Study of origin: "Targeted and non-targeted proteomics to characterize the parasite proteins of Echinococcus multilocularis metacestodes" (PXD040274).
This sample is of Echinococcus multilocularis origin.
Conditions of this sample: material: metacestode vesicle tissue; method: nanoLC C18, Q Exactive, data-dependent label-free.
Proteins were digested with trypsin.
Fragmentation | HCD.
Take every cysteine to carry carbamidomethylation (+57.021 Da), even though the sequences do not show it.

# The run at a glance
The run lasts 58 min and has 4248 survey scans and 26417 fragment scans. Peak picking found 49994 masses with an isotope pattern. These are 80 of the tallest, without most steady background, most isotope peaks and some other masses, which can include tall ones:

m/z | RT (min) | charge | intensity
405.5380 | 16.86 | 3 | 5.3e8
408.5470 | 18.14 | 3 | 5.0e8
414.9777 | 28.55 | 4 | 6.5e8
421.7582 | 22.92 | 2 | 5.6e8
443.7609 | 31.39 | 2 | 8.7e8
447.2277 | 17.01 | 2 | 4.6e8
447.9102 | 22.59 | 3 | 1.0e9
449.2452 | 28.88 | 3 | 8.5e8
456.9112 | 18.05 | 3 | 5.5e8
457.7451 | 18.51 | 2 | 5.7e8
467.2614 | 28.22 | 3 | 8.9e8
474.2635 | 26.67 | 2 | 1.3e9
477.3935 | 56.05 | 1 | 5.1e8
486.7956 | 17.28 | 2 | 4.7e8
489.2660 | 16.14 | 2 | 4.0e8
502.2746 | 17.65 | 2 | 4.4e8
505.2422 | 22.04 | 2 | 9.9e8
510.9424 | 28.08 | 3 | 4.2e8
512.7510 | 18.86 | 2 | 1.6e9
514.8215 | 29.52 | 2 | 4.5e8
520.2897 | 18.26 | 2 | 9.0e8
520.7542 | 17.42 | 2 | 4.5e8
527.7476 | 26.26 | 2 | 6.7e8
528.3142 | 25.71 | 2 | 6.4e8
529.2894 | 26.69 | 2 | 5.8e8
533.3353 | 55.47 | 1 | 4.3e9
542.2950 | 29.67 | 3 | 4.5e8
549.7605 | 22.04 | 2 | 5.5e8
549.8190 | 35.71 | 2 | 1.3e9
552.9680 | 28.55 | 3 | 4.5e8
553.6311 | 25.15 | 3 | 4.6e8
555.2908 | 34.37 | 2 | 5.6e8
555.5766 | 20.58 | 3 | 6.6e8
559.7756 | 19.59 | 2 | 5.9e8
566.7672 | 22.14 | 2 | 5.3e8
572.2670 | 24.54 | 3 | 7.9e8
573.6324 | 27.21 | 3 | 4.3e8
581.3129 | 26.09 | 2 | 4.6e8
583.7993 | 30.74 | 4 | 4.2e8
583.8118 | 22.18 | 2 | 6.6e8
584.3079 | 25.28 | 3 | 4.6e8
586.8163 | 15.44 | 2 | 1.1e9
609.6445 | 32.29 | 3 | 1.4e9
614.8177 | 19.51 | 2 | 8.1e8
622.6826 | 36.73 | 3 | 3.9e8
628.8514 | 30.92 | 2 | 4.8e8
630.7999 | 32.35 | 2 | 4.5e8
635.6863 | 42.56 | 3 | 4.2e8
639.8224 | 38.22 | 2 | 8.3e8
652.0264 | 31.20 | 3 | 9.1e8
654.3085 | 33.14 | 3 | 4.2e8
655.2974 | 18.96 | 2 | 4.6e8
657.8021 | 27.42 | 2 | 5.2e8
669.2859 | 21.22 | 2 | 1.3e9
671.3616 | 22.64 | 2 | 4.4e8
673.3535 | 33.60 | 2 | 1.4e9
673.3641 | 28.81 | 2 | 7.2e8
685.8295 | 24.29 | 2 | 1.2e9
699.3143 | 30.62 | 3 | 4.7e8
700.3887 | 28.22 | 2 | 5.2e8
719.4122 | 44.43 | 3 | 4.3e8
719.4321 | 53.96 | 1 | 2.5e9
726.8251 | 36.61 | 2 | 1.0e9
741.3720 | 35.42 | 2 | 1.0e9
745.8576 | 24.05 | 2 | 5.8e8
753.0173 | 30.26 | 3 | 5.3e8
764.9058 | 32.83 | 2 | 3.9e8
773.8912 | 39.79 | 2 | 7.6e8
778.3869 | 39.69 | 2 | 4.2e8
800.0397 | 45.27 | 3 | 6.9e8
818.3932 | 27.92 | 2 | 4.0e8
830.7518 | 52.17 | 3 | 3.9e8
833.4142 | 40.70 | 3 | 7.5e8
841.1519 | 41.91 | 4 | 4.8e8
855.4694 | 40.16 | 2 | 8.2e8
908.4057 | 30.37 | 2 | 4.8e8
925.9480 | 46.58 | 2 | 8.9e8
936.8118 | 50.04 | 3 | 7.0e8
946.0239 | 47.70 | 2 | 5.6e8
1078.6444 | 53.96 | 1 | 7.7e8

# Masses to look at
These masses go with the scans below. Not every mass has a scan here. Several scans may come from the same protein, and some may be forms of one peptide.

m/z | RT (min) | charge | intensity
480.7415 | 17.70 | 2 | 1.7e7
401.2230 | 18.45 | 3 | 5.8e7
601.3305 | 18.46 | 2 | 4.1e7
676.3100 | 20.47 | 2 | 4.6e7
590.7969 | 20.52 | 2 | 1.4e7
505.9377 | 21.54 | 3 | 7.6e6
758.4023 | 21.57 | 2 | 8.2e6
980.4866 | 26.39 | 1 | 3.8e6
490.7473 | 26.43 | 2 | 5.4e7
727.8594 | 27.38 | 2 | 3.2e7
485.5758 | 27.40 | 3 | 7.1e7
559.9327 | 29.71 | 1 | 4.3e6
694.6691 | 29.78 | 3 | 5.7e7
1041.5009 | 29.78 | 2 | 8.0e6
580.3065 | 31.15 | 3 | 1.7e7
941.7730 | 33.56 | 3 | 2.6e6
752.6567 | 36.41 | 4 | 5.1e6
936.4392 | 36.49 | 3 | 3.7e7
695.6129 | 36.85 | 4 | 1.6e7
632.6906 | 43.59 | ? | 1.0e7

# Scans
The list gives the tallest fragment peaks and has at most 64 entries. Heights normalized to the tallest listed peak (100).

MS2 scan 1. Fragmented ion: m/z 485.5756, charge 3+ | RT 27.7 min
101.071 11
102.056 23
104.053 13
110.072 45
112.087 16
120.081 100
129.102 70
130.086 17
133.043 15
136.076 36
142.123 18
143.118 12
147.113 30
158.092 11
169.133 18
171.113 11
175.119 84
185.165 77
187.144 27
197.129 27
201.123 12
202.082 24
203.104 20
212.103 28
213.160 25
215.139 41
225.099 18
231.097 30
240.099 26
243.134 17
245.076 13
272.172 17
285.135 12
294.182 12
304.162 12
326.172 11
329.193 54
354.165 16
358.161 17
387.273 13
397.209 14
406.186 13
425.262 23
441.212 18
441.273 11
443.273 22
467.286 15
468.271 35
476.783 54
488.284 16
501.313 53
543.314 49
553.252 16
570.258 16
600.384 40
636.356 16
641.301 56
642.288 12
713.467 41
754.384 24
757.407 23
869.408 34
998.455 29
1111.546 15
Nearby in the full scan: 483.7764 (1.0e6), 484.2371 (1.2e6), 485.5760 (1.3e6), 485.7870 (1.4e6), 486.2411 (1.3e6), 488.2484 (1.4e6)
Fragment annotation:
175.119	y1
304.162	y2
570.258	y4
641.301	y5
754.384	y6
869.408	y7
998.455	y8
1111.546	y9
215.139	b2
158.092	y1-NH3
197.129	b2-H2O
326.172	b3-H2O
187.144	a2
358.161	int LED
102.056	imm E
110.072	imm H
112.087	imm R-NH3
Candidate: ITELEDIAEHER (99%)
Source protein: Paramyosin (EmuJ_000763300, A0A068YCY6)
Probably mixed in: QELVNLVR (2+, m/z 485.79): y3 387.273, y4 501.313, y5 600.384, y6 713.467

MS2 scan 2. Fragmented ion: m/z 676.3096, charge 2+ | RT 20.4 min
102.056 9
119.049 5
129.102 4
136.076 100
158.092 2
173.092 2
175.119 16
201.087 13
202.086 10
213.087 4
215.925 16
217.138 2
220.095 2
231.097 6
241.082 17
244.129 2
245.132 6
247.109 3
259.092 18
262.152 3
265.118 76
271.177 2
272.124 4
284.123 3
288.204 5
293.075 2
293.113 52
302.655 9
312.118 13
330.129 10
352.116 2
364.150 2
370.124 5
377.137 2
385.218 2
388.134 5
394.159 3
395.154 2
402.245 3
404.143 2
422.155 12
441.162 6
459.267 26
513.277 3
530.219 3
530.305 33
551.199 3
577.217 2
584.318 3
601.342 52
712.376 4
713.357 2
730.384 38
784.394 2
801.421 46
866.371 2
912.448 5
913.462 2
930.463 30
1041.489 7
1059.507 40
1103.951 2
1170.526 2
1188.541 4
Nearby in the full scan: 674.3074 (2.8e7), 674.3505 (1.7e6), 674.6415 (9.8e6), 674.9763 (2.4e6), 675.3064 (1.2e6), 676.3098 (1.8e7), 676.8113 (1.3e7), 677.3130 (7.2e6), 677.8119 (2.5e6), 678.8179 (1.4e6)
Fragment annotation:
175.119	y1
288.204	y2
402.245	y3
459.267	y4
530.305	y5
601.342	y6
730.384	y7
801.421	y8
930.463	y9
1059.507	y10
1188.541	y11
293.113	b2
422.155	b3
551.199	b4
158.092	y1-NH3
271.177	y2-NH3
385.218	y3-NH3
513.277	y5-NH3
584.318	y6-NH3
712.376	y7-H2O
713.357	y7-NH3
784.394	y8-NH3
912.448	y9-H2O
1041.489	y10-H2O
404.143	b3-H2O
265.118	a2
394.159	a3
173.092	int EA-CO
201.087	int EA
231.097	int EE-CO
241.082	int EE-H2O
259.092	int EE
272.124	int AEA
312.118	int EEA-H2O
330.129	int EEA
370.124	int EEE-H2O
388.134	int EEE
102.056	imm E
136.076	imm Y
Candidate: YEEEAEAAGNLR (99%)
Source protein: Paramyosin (EmuJ_000763300, A0A068YCY6)

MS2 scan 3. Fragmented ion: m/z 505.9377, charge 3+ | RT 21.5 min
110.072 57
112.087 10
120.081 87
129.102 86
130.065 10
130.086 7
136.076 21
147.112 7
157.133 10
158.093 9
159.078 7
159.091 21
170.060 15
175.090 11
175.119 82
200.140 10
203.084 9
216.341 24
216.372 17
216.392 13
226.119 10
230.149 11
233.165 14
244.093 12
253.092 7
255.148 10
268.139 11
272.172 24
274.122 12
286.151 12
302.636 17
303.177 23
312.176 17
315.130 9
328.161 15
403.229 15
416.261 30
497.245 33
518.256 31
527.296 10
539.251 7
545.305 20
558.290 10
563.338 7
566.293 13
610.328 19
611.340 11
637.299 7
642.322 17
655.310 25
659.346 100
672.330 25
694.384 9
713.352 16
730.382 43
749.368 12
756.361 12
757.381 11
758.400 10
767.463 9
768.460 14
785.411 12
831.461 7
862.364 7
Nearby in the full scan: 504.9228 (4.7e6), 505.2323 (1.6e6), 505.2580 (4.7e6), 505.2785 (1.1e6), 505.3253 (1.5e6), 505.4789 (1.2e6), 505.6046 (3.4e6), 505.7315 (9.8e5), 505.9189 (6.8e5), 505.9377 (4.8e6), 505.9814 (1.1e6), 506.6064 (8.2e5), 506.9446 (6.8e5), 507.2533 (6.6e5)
Fragment annotation:
175.119	y1
303.177	y2
416.261	y3
545.305	y4
659.346	y5
730.382	y6
230.149	b2
558.290	b5
672.330	b6
785.411	b7
158.093	y1-NH3
286.151	y2-NH3
527.296	y4-H2O
642.322	y5-NH3
713.352	y6-NH3
655.310	b6-NH3
315.130	int AEN
112.087	imm R-NH3
Candidate: TKQAENLANELQR with an M+1 precursor (98%)
Source protein: Paramyosin (EmuJ_000763300, A0A068YCY6)

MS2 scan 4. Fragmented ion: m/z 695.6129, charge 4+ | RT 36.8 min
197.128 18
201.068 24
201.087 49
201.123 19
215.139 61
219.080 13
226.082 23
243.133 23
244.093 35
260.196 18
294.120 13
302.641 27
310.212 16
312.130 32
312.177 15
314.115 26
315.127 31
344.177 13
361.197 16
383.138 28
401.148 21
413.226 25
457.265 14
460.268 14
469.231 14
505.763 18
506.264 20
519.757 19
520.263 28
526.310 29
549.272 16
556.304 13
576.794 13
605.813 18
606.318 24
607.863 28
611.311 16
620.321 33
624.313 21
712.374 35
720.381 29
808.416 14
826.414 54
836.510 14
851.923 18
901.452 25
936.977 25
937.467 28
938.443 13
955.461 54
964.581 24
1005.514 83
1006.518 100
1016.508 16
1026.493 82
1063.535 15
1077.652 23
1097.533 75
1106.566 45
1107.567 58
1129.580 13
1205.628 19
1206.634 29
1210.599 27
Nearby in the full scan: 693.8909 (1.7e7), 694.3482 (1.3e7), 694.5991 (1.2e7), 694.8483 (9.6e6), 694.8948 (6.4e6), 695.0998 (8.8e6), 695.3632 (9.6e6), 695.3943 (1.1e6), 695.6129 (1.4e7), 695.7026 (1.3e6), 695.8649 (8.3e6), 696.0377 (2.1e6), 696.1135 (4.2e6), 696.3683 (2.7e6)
Fragment annotation:
312.177	y2
413.226	y3
526.310	y4
712.374	y6
826.414	y7
955.461	y8
1026.493	y9
1097.533	y10
549.272	y10^2+
605.813	y11^2+
215.139	b2
457.265	b4
808.416	y7-H2O
938.443	y8-NH3
469.231	y8-H2O^2+
197.128	b2-H2O
310.212	b3-H2O
315.127	int AEN
606.318	y11^2+ iso1
Candidate: LTIEIKDLQAENEALAAENGELTHR with an M+1 precursor (90%)
Source protein: Paramyosin (EmuJ_000763300, A0A068YCY6)

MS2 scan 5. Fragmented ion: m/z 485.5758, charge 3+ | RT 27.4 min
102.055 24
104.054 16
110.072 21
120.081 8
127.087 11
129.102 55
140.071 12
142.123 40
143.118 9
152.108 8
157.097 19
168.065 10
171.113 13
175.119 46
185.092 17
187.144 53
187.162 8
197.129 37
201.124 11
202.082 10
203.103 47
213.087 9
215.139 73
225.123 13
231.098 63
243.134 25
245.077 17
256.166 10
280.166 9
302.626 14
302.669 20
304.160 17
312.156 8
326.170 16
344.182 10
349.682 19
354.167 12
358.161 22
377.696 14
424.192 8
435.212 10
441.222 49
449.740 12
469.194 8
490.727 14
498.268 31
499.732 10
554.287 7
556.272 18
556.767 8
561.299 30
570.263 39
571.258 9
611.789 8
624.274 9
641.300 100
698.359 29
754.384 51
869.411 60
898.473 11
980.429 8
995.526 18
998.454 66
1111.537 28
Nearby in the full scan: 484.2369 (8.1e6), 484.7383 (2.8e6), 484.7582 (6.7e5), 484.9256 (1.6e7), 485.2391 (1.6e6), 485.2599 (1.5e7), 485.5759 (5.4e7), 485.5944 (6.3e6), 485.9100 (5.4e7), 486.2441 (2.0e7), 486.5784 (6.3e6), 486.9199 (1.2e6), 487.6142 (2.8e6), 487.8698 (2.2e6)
The same precursor as scan 1 and at about the same time. The peaks in common include scan 1's y1, y2, y4, y5, y6, y7, y8 and y9.
Fragment annotation:
175.119	y1
304.160	y2
441.222	y3
570.263	y4
641.300	y5
754.384	y6
377.696	y6^2+
869.411	y7
435.212	y7^2+
998.454	y8
499.732	y8^2+
1111.537	y9
556.272	y9^2+
215.139	b2
344.182	b3
424.192	y3-NH3
624.274	y5-NH3
490.727	y8-H2O^2+
611.789	y10-H2O^2+
197.129	b2-H2O
326.170	b3-H2O
187.144	a2
203.103	int TE-CO
213.087	int TE-H2O
225.123	int EL-H2O
231.098	int TE
243.134	int EL
245.077	int ED
358.161	int LED
102.055	imm E
110.072	imm H
Candidate: ITELEDIAEHER (99%)
Source protein: Paramyosin (EmuJ_000763300, A0A068YCY6)
Probably mixed in: GVVAMPSLHGEVTR (3+, m/z 484.93): b2 157.097, b3 256.166, y5 561.299, y6 698.359, y8 898.473, y9 995.526

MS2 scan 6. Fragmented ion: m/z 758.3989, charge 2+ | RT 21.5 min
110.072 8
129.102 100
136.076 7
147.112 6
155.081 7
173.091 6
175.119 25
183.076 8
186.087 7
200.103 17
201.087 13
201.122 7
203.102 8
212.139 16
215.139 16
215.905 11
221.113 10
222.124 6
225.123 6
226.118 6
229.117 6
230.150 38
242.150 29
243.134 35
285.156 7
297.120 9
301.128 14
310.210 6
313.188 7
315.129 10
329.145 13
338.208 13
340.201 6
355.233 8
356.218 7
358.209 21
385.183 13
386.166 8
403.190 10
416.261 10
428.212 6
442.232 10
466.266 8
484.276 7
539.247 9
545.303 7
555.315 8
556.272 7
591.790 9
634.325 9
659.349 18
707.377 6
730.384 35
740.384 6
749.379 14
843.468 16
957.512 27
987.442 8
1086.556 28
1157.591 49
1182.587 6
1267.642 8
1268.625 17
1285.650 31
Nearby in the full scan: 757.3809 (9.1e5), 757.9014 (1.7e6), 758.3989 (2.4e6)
Fragment annotation:
175.119	y1
416.261	y3
545.303	y4
659.349	y5
730.384	y6
843.468	y7
957.512	y8
1086.556	y9
1157.591	y10
1285.650	y11
707.377	y12^2+
230.150	b2
358.209	b3
1267.642	y11-H2O
1268.625	y11-NH3
634.325	y11-H2O^2+
212.139	b2-H2O
340.201	b3-H2O
749.379	precursor-NH3^2+
173.091	int AE-CO
183.076	int AE-H2O
186.087	int AN
200.103	int QA
201.087	int AE
215.139	int EL-CO
225.123	int EL-H2O
242.150	int LQ
243.134	int EL
297.120	int AEN-H2O
315.129	int AEN
329.145	int QAE
428.212	int AENL
Candidate: TKQAENLANELQR with an M+1 precursor (99%)
Source protein: Paramyosin (EmuJ_000763300, A0A068YCY6)

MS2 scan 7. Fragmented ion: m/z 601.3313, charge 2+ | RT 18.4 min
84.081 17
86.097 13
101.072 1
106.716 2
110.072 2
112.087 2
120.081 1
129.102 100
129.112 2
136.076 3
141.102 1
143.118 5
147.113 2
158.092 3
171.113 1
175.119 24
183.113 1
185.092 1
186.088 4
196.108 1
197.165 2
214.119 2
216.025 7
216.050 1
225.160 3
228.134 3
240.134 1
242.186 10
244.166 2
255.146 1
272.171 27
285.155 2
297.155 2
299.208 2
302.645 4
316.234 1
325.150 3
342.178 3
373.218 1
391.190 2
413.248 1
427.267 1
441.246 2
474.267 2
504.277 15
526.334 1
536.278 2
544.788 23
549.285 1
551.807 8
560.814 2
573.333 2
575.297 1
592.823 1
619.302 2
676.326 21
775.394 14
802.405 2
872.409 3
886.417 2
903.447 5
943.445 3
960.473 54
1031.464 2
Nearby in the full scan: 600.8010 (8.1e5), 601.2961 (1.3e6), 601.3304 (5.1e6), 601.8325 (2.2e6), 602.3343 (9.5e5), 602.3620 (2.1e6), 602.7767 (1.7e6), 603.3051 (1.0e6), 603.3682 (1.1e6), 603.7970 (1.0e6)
Fragment annotation:
175.119	y1
391.190	y3
504.277	y4
619.302	y5
676.326	y6
775.394	y7
903.447	y8
960.473	y9
544.788	y10^2+
242.186	b2
299.208	b3
427.267	b4
526.334	b5
158.092	y1-NH3
886.417	y8-NH3
943.445	y9-NH3
536.278	y10-NH3^2+
225.160	b2-NH3
186.088	int GQ
228.134	int QV
285.155	int GQV
342.178	int GQVG
413.248	int KGQV
84.081	imm K-NH3
86.097	imm L/I
101.072	imm Q
112.087	imm R-NH3
Candidate: LKGQVGDLTDR (99%)
Source protein: Paramyosin (EmuJ_000763300, A0A068YCY6)

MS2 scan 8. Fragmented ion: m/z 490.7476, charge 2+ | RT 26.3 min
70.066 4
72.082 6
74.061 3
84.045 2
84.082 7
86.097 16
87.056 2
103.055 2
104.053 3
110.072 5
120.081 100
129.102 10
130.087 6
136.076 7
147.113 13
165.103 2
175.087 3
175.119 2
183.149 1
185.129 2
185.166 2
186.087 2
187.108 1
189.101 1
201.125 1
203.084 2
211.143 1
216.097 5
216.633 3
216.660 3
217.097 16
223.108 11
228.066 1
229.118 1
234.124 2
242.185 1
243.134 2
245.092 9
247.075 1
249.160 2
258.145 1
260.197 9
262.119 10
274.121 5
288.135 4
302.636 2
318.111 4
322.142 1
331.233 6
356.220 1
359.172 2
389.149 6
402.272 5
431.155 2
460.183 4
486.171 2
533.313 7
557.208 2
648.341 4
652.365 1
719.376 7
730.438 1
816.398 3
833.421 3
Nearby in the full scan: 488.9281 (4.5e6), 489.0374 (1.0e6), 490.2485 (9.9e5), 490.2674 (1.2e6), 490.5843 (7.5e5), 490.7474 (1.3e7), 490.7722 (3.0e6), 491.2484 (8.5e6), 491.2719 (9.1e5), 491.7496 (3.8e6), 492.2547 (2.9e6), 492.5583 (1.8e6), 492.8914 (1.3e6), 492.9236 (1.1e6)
Fragment annotation:
147.113	y1
260.197	y2
331.233	y3
402.272	y4
533.313	y5
648.341	y6
719.376	y7
833.421	y8
262.119	b2
129.102	y1-H2O
130.087	y1-NH3
242.185	y2-H2O
816.398	y8-NH3
245.092	b2-NH3
431.155	b4-NH3
234.124	a2
185.129	int AL
186.087	int NA
203.084	int MA
247.075	int DM
274.121	int MAA
318.111	int ADM
389.149	int ADMA
84.082	imm K-NH3
86.097	imm L/I
87.056	imm N
104.053	imm M
120.081	imm F
Candidate: FNADMAALK (99%)
Source protein: Paramyosin (EmuJ_000763300, A0A068YCY6)

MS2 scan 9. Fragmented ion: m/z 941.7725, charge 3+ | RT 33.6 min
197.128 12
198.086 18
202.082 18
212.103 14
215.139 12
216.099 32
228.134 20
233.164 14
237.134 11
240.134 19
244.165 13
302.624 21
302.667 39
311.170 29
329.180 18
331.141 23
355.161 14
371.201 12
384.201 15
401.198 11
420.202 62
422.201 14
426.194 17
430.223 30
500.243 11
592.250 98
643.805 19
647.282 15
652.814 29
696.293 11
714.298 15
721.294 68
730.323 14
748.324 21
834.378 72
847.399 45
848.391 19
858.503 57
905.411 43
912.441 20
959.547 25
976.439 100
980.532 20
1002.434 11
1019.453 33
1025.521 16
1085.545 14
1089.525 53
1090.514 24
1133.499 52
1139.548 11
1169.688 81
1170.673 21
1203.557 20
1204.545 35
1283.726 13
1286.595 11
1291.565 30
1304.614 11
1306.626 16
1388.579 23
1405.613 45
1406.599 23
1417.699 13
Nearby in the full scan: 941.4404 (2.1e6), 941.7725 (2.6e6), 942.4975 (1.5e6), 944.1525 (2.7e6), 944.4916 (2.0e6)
Fragment annotation:
420.202	y3
592.250	y5
721.294	y6
834.378	y7
905.411	y8
1019.453	y9
1133.499	y10
1204.545	y11
1291.565	y12
1405.613	y13
371.201	b3
500.243	b4
647.282	b5
748.324	b6
847.399	b7
976.439	b8
1089.525	b9
1203.557	b10
1304.614	b11
652.814	b11^2+
1417.699	b12
1002.434	y9-NH3
1388.579	y13-NH3
730.323	b6-H2O
912.441	b8-CH4SO
1025.521	b9-CH4SO
1286.595	b11-H2O
643.805	b11-H2O^2+
197.128	int TL-H2O
198.086	int NT-H2O
202.082	int NS
215.139	int TL
216.099	int NT
228.134	int IN
311.170	int INT-H2O
329.180	int INT
Candidate: RVDEM(+15.99)TVEINTLNSANNALEGDNMR with an M+1 precursor (98%)
Source protein: Paramyosin (EmuJ_000763300, A0A068YCY6)

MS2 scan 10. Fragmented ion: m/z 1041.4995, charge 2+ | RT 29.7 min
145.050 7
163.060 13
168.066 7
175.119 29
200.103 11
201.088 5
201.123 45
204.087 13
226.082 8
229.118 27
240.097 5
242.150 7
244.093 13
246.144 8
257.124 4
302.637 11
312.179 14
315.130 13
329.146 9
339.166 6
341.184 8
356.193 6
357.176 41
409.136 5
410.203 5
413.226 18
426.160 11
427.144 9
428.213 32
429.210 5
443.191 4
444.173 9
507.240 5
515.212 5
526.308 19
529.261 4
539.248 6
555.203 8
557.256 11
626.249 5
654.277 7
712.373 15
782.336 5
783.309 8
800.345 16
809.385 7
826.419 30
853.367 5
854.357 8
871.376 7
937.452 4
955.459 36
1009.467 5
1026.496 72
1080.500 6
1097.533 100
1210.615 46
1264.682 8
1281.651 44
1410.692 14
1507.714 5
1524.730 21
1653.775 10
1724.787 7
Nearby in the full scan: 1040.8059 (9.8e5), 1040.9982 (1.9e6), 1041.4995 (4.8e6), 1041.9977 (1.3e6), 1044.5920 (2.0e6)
Fragment annotation:
175.119	y1
312.179	y2
413.226	y3
526.308	y4
712.373	y6
826.419	y7
955.459	y8
1026.496	y9
1097.533	y10
1210.615	y11
1281.651	y12
1410.692	y13
1524.730	y14
1653.775	y15
229.118	b2
357.176	b3
428.213	b4
557.256	b5
800.345	b7
871.376	b8
809.385	y7-NH3
937.452	y8-H2O
1009.467	y9-NH3
1080.500	y10-NH3
1507.714	y14-NH3
339.166	b3-H2O
410.203	b4-H2O
539.248	b5-H2O
654.277	b6-NH3
782.336	b7-H2O
783.309	b7-NH3
853.367	b8-H2O
854.357	b8-NH3
201.123	a2
529.261	a5
200.103	int QA
201.088	int AE
226.082	int EN-H2O
242.150	int LQ
244.093	int EN
315.130	int AEN
329.146	int QAE
443.191	int QAEN
444.173	int AENE
Candidate: DLQAENEALAAENGELTHR with an M+1 precursor (99%)
Source protein: Paramyosin (EmuJ_000763300, A0A068YCY6)

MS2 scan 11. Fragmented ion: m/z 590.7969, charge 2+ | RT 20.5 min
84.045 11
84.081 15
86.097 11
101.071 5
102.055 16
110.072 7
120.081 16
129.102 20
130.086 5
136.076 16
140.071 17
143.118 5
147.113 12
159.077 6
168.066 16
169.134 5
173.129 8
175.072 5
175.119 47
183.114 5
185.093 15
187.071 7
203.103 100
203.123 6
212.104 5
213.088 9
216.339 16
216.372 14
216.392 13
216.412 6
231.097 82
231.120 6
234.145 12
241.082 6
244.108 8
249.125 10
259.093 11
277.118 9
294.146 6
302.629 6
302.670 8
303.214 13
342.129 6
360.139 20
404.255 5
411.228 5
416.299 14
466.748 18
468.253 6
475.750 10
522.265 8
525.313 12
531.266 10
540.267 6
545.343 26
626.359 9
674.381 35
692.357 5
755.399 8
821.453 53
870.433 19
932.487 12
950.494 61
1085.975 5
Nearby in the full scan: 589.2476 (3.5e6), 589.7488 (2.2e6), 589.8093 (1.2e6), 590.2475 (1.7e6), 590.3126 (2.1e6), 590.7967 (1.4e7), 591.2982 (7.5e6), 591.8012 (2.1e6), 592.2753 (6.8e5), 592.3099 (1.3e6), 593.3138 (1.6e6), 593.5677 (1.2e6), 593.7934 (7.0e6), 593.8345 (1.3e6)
Fragment annotation:
175.119	y1
303.214	y2
416.299	y3
545.343	y4
674.381	y5
821.453	y6
411.228	y6^2+
950.494	y7
475.750	y7^2+
540.267	y8^2+
231.097	b2
360.139	b3
932.487	y7-H2O
466.748	y7-H2O^2+
531.266	y8-H2O^2+
213.088	b2-H2O
342.129	b3-H2O
203.103	a2
241.082	int EE-H2O
249.125	int EF-CO
259.093	int EE
277.118	int EF
84.045	imm E-H2O
84.081	imm K-NH3
86.097	imm L/I
102.055	imm E
120.081	imm F
Candidate: TEEFEELKR (99%)
Source protein: Paramyosin (EmuJ_000763300, A0A068YCY6)

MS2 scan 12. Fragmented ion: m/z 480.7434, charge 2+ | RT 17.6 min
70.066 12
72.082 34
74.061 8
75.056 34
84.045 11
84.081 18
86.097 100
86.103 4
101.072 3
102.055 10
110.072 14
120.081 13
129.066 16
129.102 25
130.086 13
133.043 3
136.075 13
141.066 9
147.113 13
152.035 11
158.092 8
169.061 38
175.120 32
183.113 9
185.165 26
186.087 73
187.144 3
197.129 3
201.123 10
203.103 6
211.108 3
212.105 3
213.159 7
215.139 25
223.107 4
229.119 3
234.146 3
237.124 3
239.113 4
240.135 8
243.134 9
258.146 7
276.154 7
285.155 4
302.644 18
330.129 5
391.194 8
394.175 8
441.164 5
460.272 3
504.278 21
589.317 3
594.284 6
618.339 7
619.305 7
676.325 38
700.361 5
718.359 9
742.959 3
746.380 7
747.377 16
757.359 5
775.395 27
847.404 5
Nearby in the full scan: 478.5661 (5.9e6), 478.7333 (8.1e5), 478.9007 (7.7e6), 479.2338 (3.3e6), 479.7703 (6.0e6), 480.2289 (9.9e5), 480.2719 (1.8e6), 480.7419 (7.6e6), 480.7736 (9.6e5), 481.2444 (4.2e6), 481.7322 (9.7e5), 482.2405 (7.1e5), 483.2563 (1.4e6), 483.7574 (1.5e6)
Compared with scan 7, the neutral mass is about 241.18 Da lighter. The peaks in common include that scan's y1, y3, y4, y5, y6 and y7. Moved by the same mass: that scan's b4 to 186.087 (b2 here), b5 to 285.155 (b3 here).
Fragment annotation:
175.120	y1
391.194	y3
504.278	y4
619.305	y5
676.325	y6
775.395	y7
186.087	b2
285.155	b3
169.061	b2-NH3
158.092	a2
187.144	int LT-CO
197.129	int LT-H2O
201.123	int DL-CO
215.139	int LT
229.119	int DL
72.082	imm V
74.061	imm T
84.045	imm Q-NH3
86.097	imm L/I
101.072	imm Q
Candidate: GQVGDLTDR (99%)
Source protein: Paramyosin (EmuJ_000763300, A0A068YCY6)

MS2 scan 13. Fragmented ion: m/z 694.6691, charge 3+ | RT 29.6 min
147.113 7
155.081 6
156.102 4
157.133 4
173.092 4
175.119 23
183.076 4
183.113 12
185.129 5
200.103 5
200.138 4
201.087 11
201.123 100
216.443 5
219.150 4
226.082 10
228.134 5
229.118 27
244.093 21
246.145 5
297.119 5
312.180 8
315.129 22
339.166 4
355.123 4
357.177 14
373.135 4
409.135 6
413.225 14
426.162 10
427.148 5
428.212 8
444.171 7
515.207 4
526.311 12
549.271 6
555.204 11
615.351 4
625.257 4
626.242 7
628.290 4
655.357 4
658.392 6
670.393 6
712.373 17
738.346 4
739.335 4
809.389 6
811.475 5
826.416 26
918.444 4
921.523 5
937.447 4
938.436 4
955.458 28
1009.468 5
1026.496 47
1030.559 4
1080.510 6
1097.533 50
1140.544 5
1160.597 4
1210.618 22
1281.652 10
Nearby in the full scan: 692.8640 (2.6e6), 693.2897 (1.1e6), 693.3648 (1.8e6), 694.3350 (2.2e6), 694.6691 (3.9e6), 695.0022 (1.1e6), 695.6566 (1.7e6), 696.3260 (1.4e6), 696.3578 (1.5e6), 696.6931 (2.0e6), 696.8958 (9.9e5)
Fragment annotation:
175.119	y1
312.180	y2
413.225	y3
526.311	y4
655.357	y5
712.373	y6
826.416	y7
955.458	y8
1026.496	y9
1097.533	y10
549.271	y10^2+
1210.618	y11
1281.652	y12
229.118	b2
357.177	b3
428.212	b4
809.389	y7-NH3
937.447	y8-H2O
938.436	y8-NH3
1009.468	y9-NH3
1080.510	y10-NH3
339.166	b3-H2O
201.123	a2
157.133	int AL-CO
173.092	int AE-CO
183.076	int AE-H2O
185.129	int AL
200.103	int QA
201.087	int AE
226.082	int EN-H2O
244.093	int EN
297.119	int AEN-H2O
315.129	int AEN
355.123	int ENE-H2O
373.135	int ENE
444.171	int AENE
Candidate: DLQAENEALAAENGELTHR with an M+1 precursor (99%)
Source protein: Paramyosin (EmuJ_000763300, A0A068YCY6)

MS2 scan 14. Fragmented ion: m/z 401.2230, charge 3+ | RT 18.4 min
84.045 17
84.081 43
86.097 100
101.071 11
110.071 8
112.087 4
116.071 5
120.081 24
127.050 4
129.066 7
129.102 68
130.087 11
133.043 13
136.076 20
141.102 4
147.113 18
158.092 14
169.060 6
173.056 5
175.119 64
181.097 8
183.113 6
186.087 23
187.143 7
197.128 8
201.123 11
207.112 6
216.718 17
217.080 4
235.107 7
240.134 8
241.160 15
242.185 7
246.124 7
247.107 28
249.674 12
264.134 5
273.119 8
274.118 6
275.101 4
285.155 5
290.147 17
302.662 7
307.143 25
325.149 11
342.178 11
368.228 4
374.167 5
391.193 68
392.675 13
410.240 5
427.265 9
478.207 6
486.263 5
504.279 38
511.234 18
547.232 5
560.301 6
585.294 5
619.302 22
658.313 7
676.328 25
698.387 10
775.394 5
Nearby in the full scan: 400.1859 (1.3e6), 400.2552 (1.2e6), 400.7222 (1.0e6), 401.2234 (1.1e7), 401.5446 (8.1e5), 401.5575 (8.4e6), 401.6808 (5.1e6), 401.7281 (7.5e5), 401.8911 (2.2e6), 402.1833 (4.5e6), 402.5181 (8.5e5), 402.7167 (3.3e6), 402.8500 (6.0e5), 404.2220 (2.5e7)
Same neutral mass as scan 7, at another charge and at about the same time. Shared peaks include that scan's b2, b4, y1, y3, y4, y5, y6 and y7.
Fragment annotation:
175.119	y1
290.147	y2
391.193	y3
504.279	y4
619.302	y5
676.328	y6
775.394	y7
242.185	b2
427.265	b4
698.387	b7
158.092	y1-NH3
273.119	y2-NH3
374.167	y3-NH3
486.263	y4-H2O
658.313	y6-H2O
141.102	b3-H2O^2+
410.240	b4-NH3
173.056	int GD
186.087	int GQ
217.080	int TD
285.155	int GQV
342.178	int GQVG
84.045	imm Q-NH3
84.081	imm K-NH3
86.097	imm L/I
101.071	imm Q
112.087	imm R-NH3
Candidate: LKGQVGDLTDR (95%)
Source protein: Paramyosin (EmuJ_000763300, A0A068YCY6)

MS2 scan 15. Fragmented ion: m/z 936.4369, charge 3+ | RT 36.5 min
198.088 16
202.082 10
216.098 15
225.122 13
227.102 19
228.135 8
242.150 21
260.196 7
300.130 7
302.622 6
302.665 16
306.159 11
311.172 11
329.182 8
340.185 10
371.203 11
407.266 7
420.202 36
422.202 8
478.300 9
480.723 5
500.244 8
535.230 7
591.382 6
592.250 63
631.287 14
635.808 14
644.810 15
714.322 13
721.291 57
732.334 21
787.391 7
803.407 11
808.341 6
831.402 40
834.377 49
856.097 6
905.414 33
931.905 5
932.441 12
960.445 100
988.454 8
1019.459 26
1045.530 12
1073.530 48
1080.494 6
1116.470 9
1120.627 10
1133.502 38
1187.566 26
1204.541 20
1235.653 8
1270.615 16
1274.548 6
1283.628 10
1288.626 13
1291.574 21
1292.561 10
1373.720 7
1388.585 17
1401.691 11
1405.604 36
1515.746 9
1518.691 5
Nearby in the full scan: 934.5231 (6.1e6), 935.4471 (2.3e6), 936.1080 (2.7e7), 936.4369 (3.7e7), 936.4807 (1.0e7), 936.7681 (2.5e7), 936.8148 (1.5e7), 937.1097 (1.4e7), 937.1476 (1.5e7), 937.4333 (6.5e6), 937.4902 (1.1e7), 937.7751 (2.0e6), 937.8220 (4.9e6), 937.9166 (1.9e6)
Fragment annotation:
306.159	y2
420.202	y3
535.230	y4
592.250	y5
721.291	y6
834.377	y7
905.414	y8
1019.459	y9
1133.502	y10
1204.541	y11
1291.574	y12
1405.604	y13
1518.691	y14
988.454	y18^2+
371.203	b3
500.244	b4
631.287	b5
732.334	b6
831.402	b7
960.445	b8
480.723	b8^2+
1073.530	b9
1187.566	b10
1288.626	b11
644.810	b11^2+
1401.691	b12
1515.746	b13
1116.470	y10-NH3
1274.548	y12-NH3
1388.585	y13-NH3
714.322	b6-H2O
1270.615	b11-H2O
635.808	b11-H2O^2+
803.407	a7
1045.530	a9
198.088	int NT-H2O
202.082	int NS
216.098	int NT
228.135	int IN
300.130	int ANN
311.172	int INT-H2O
329.182	int INT
Candidate: RVDEMTVEINTLNSANNALEGDNMR with an M+1 precursor (90%)
Source protein: Paramyosin (EmuJ_000763300, A0A068YCY6)

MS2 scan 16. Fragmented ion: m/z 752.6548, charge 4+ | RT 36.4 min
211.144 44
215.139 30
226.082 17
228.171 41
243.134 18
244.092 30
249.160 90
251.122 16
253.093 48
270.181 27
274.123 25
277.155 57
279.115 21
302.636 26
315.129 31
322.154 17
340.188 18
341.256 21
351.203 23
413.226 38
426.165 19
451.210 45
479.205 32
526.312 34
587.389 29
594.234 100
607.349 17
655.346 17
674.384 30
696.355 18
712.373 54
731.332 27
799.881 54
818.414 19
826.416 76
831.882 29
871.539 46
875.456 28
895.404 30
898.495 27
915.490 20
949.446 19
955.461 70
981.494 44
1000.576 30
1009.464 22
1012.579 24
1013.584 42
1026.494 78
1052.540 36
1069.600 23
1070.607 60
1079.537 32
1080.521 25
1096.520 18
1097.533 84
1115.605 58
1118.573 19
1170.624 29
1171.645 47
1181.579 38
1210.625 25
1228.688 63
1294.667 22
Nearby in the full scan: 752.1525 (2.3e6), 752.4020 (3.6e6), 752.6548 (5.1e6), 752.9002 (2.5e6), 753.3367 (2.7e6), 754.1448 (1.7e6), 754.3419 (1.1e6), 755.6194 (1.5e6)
Fragment annotation:
413.226	y3
526.312	y4
655.346	y5
712.373	y6
826.416	y7
955.461	y8
1026.494	y9
1097.533	y10
1210.625	y11
228.171	b2
341.256	b3
898.495	b16^2+
1009.464	y9-NH3
211.144	b2-NH3
315.129	int AEN
Candidate: VKLTIEIKDLQAENEALAAENGELTHR with an M+2 precursor (90%)
Source protein: Paramyosin (EmuJ_000763300, A0A068YCY6)

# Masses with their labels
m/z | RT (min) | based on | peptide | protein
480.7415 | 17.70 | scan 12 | GQVGDLTDR | Paramyosin (A0A068YCY6)
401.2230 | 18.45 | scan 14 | LKGQVGDLTDR | Paramyosin (A0A068YCY6)
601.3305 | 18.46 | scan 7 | LKGQVGDLTDR | Paramyosin (A0A068YCY6)
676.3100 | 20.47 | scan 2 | YEEEAEAAGNLR | Paramyosin (A0A068YCY6)
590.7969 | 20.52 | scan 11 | TEEFEELKR | Paramyosin (A0A068YCY6)
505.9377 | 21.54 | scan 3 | TKQAENLANELQR with an M+1 precursor | Paramyosin (A0A068YCY6)
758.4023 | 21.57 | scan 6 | TKQAENLANELQR with an M+1 precursor | Paramyosin (A0A068YCY6)
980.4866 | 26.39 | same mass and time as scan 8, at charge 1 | FNADMAALK | Paramyosin (A0A068YCY6)
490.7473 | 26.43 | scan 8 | FNADMAALK | Paramyosin (A0A068YCY6)
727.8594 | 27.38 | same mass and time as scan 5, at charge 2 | ITELEDIAEHER | Paramyosin (A0A068YCY6)
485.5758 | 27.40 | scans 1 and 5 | ITELEDIAEHER | Paramyosin (A0A068YCY6)
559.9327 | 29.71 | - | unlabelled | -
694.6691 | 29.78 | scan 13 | DLQAENEALAAENGELTHR with an M+1 precursor | Paramyosin (A0A068YCY6)
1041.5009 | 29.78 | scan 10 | DLQAENEALAAENGELTHR with an M+1 precursor | Paramyosin (A0A068YCY6)
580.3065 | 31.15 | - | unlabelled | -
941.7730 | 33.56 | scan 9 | RVDEM(+15.99)TVEINTLNSANNALEGDNMR with an M+1 precursor | Paramyosin (A0A068YCY6)
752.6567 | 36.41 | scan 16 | VKLTIEIKDLQAENEALAAENGELTHR with an M+2 precursor | Paramyosin (A0A068YCY6)
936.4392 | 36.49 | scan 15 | RVDEMTVEINTLNSANNALEGDNMR with an M+1 precursor | Paramyosin (A0A068YCY6)
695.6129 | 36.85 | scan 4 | LTIEIKDLQAENEALAAENGELTHR with an M+1 precursor | Paramyosin (A0A068YCY6)
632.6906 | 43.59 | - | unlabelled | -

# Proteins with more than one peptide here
- Scans 1, 2, 3, 4, 5, 6, 7, 8, 9, 10, 11, 12, 13, 14, 15 and 16: 11 peptides of Paramyosin (EmuJ_000763300, A0A068YCY6). These scans cover residues 259-270, 276-284, 295-303, 309-320 and 331-406 of its 863 residues.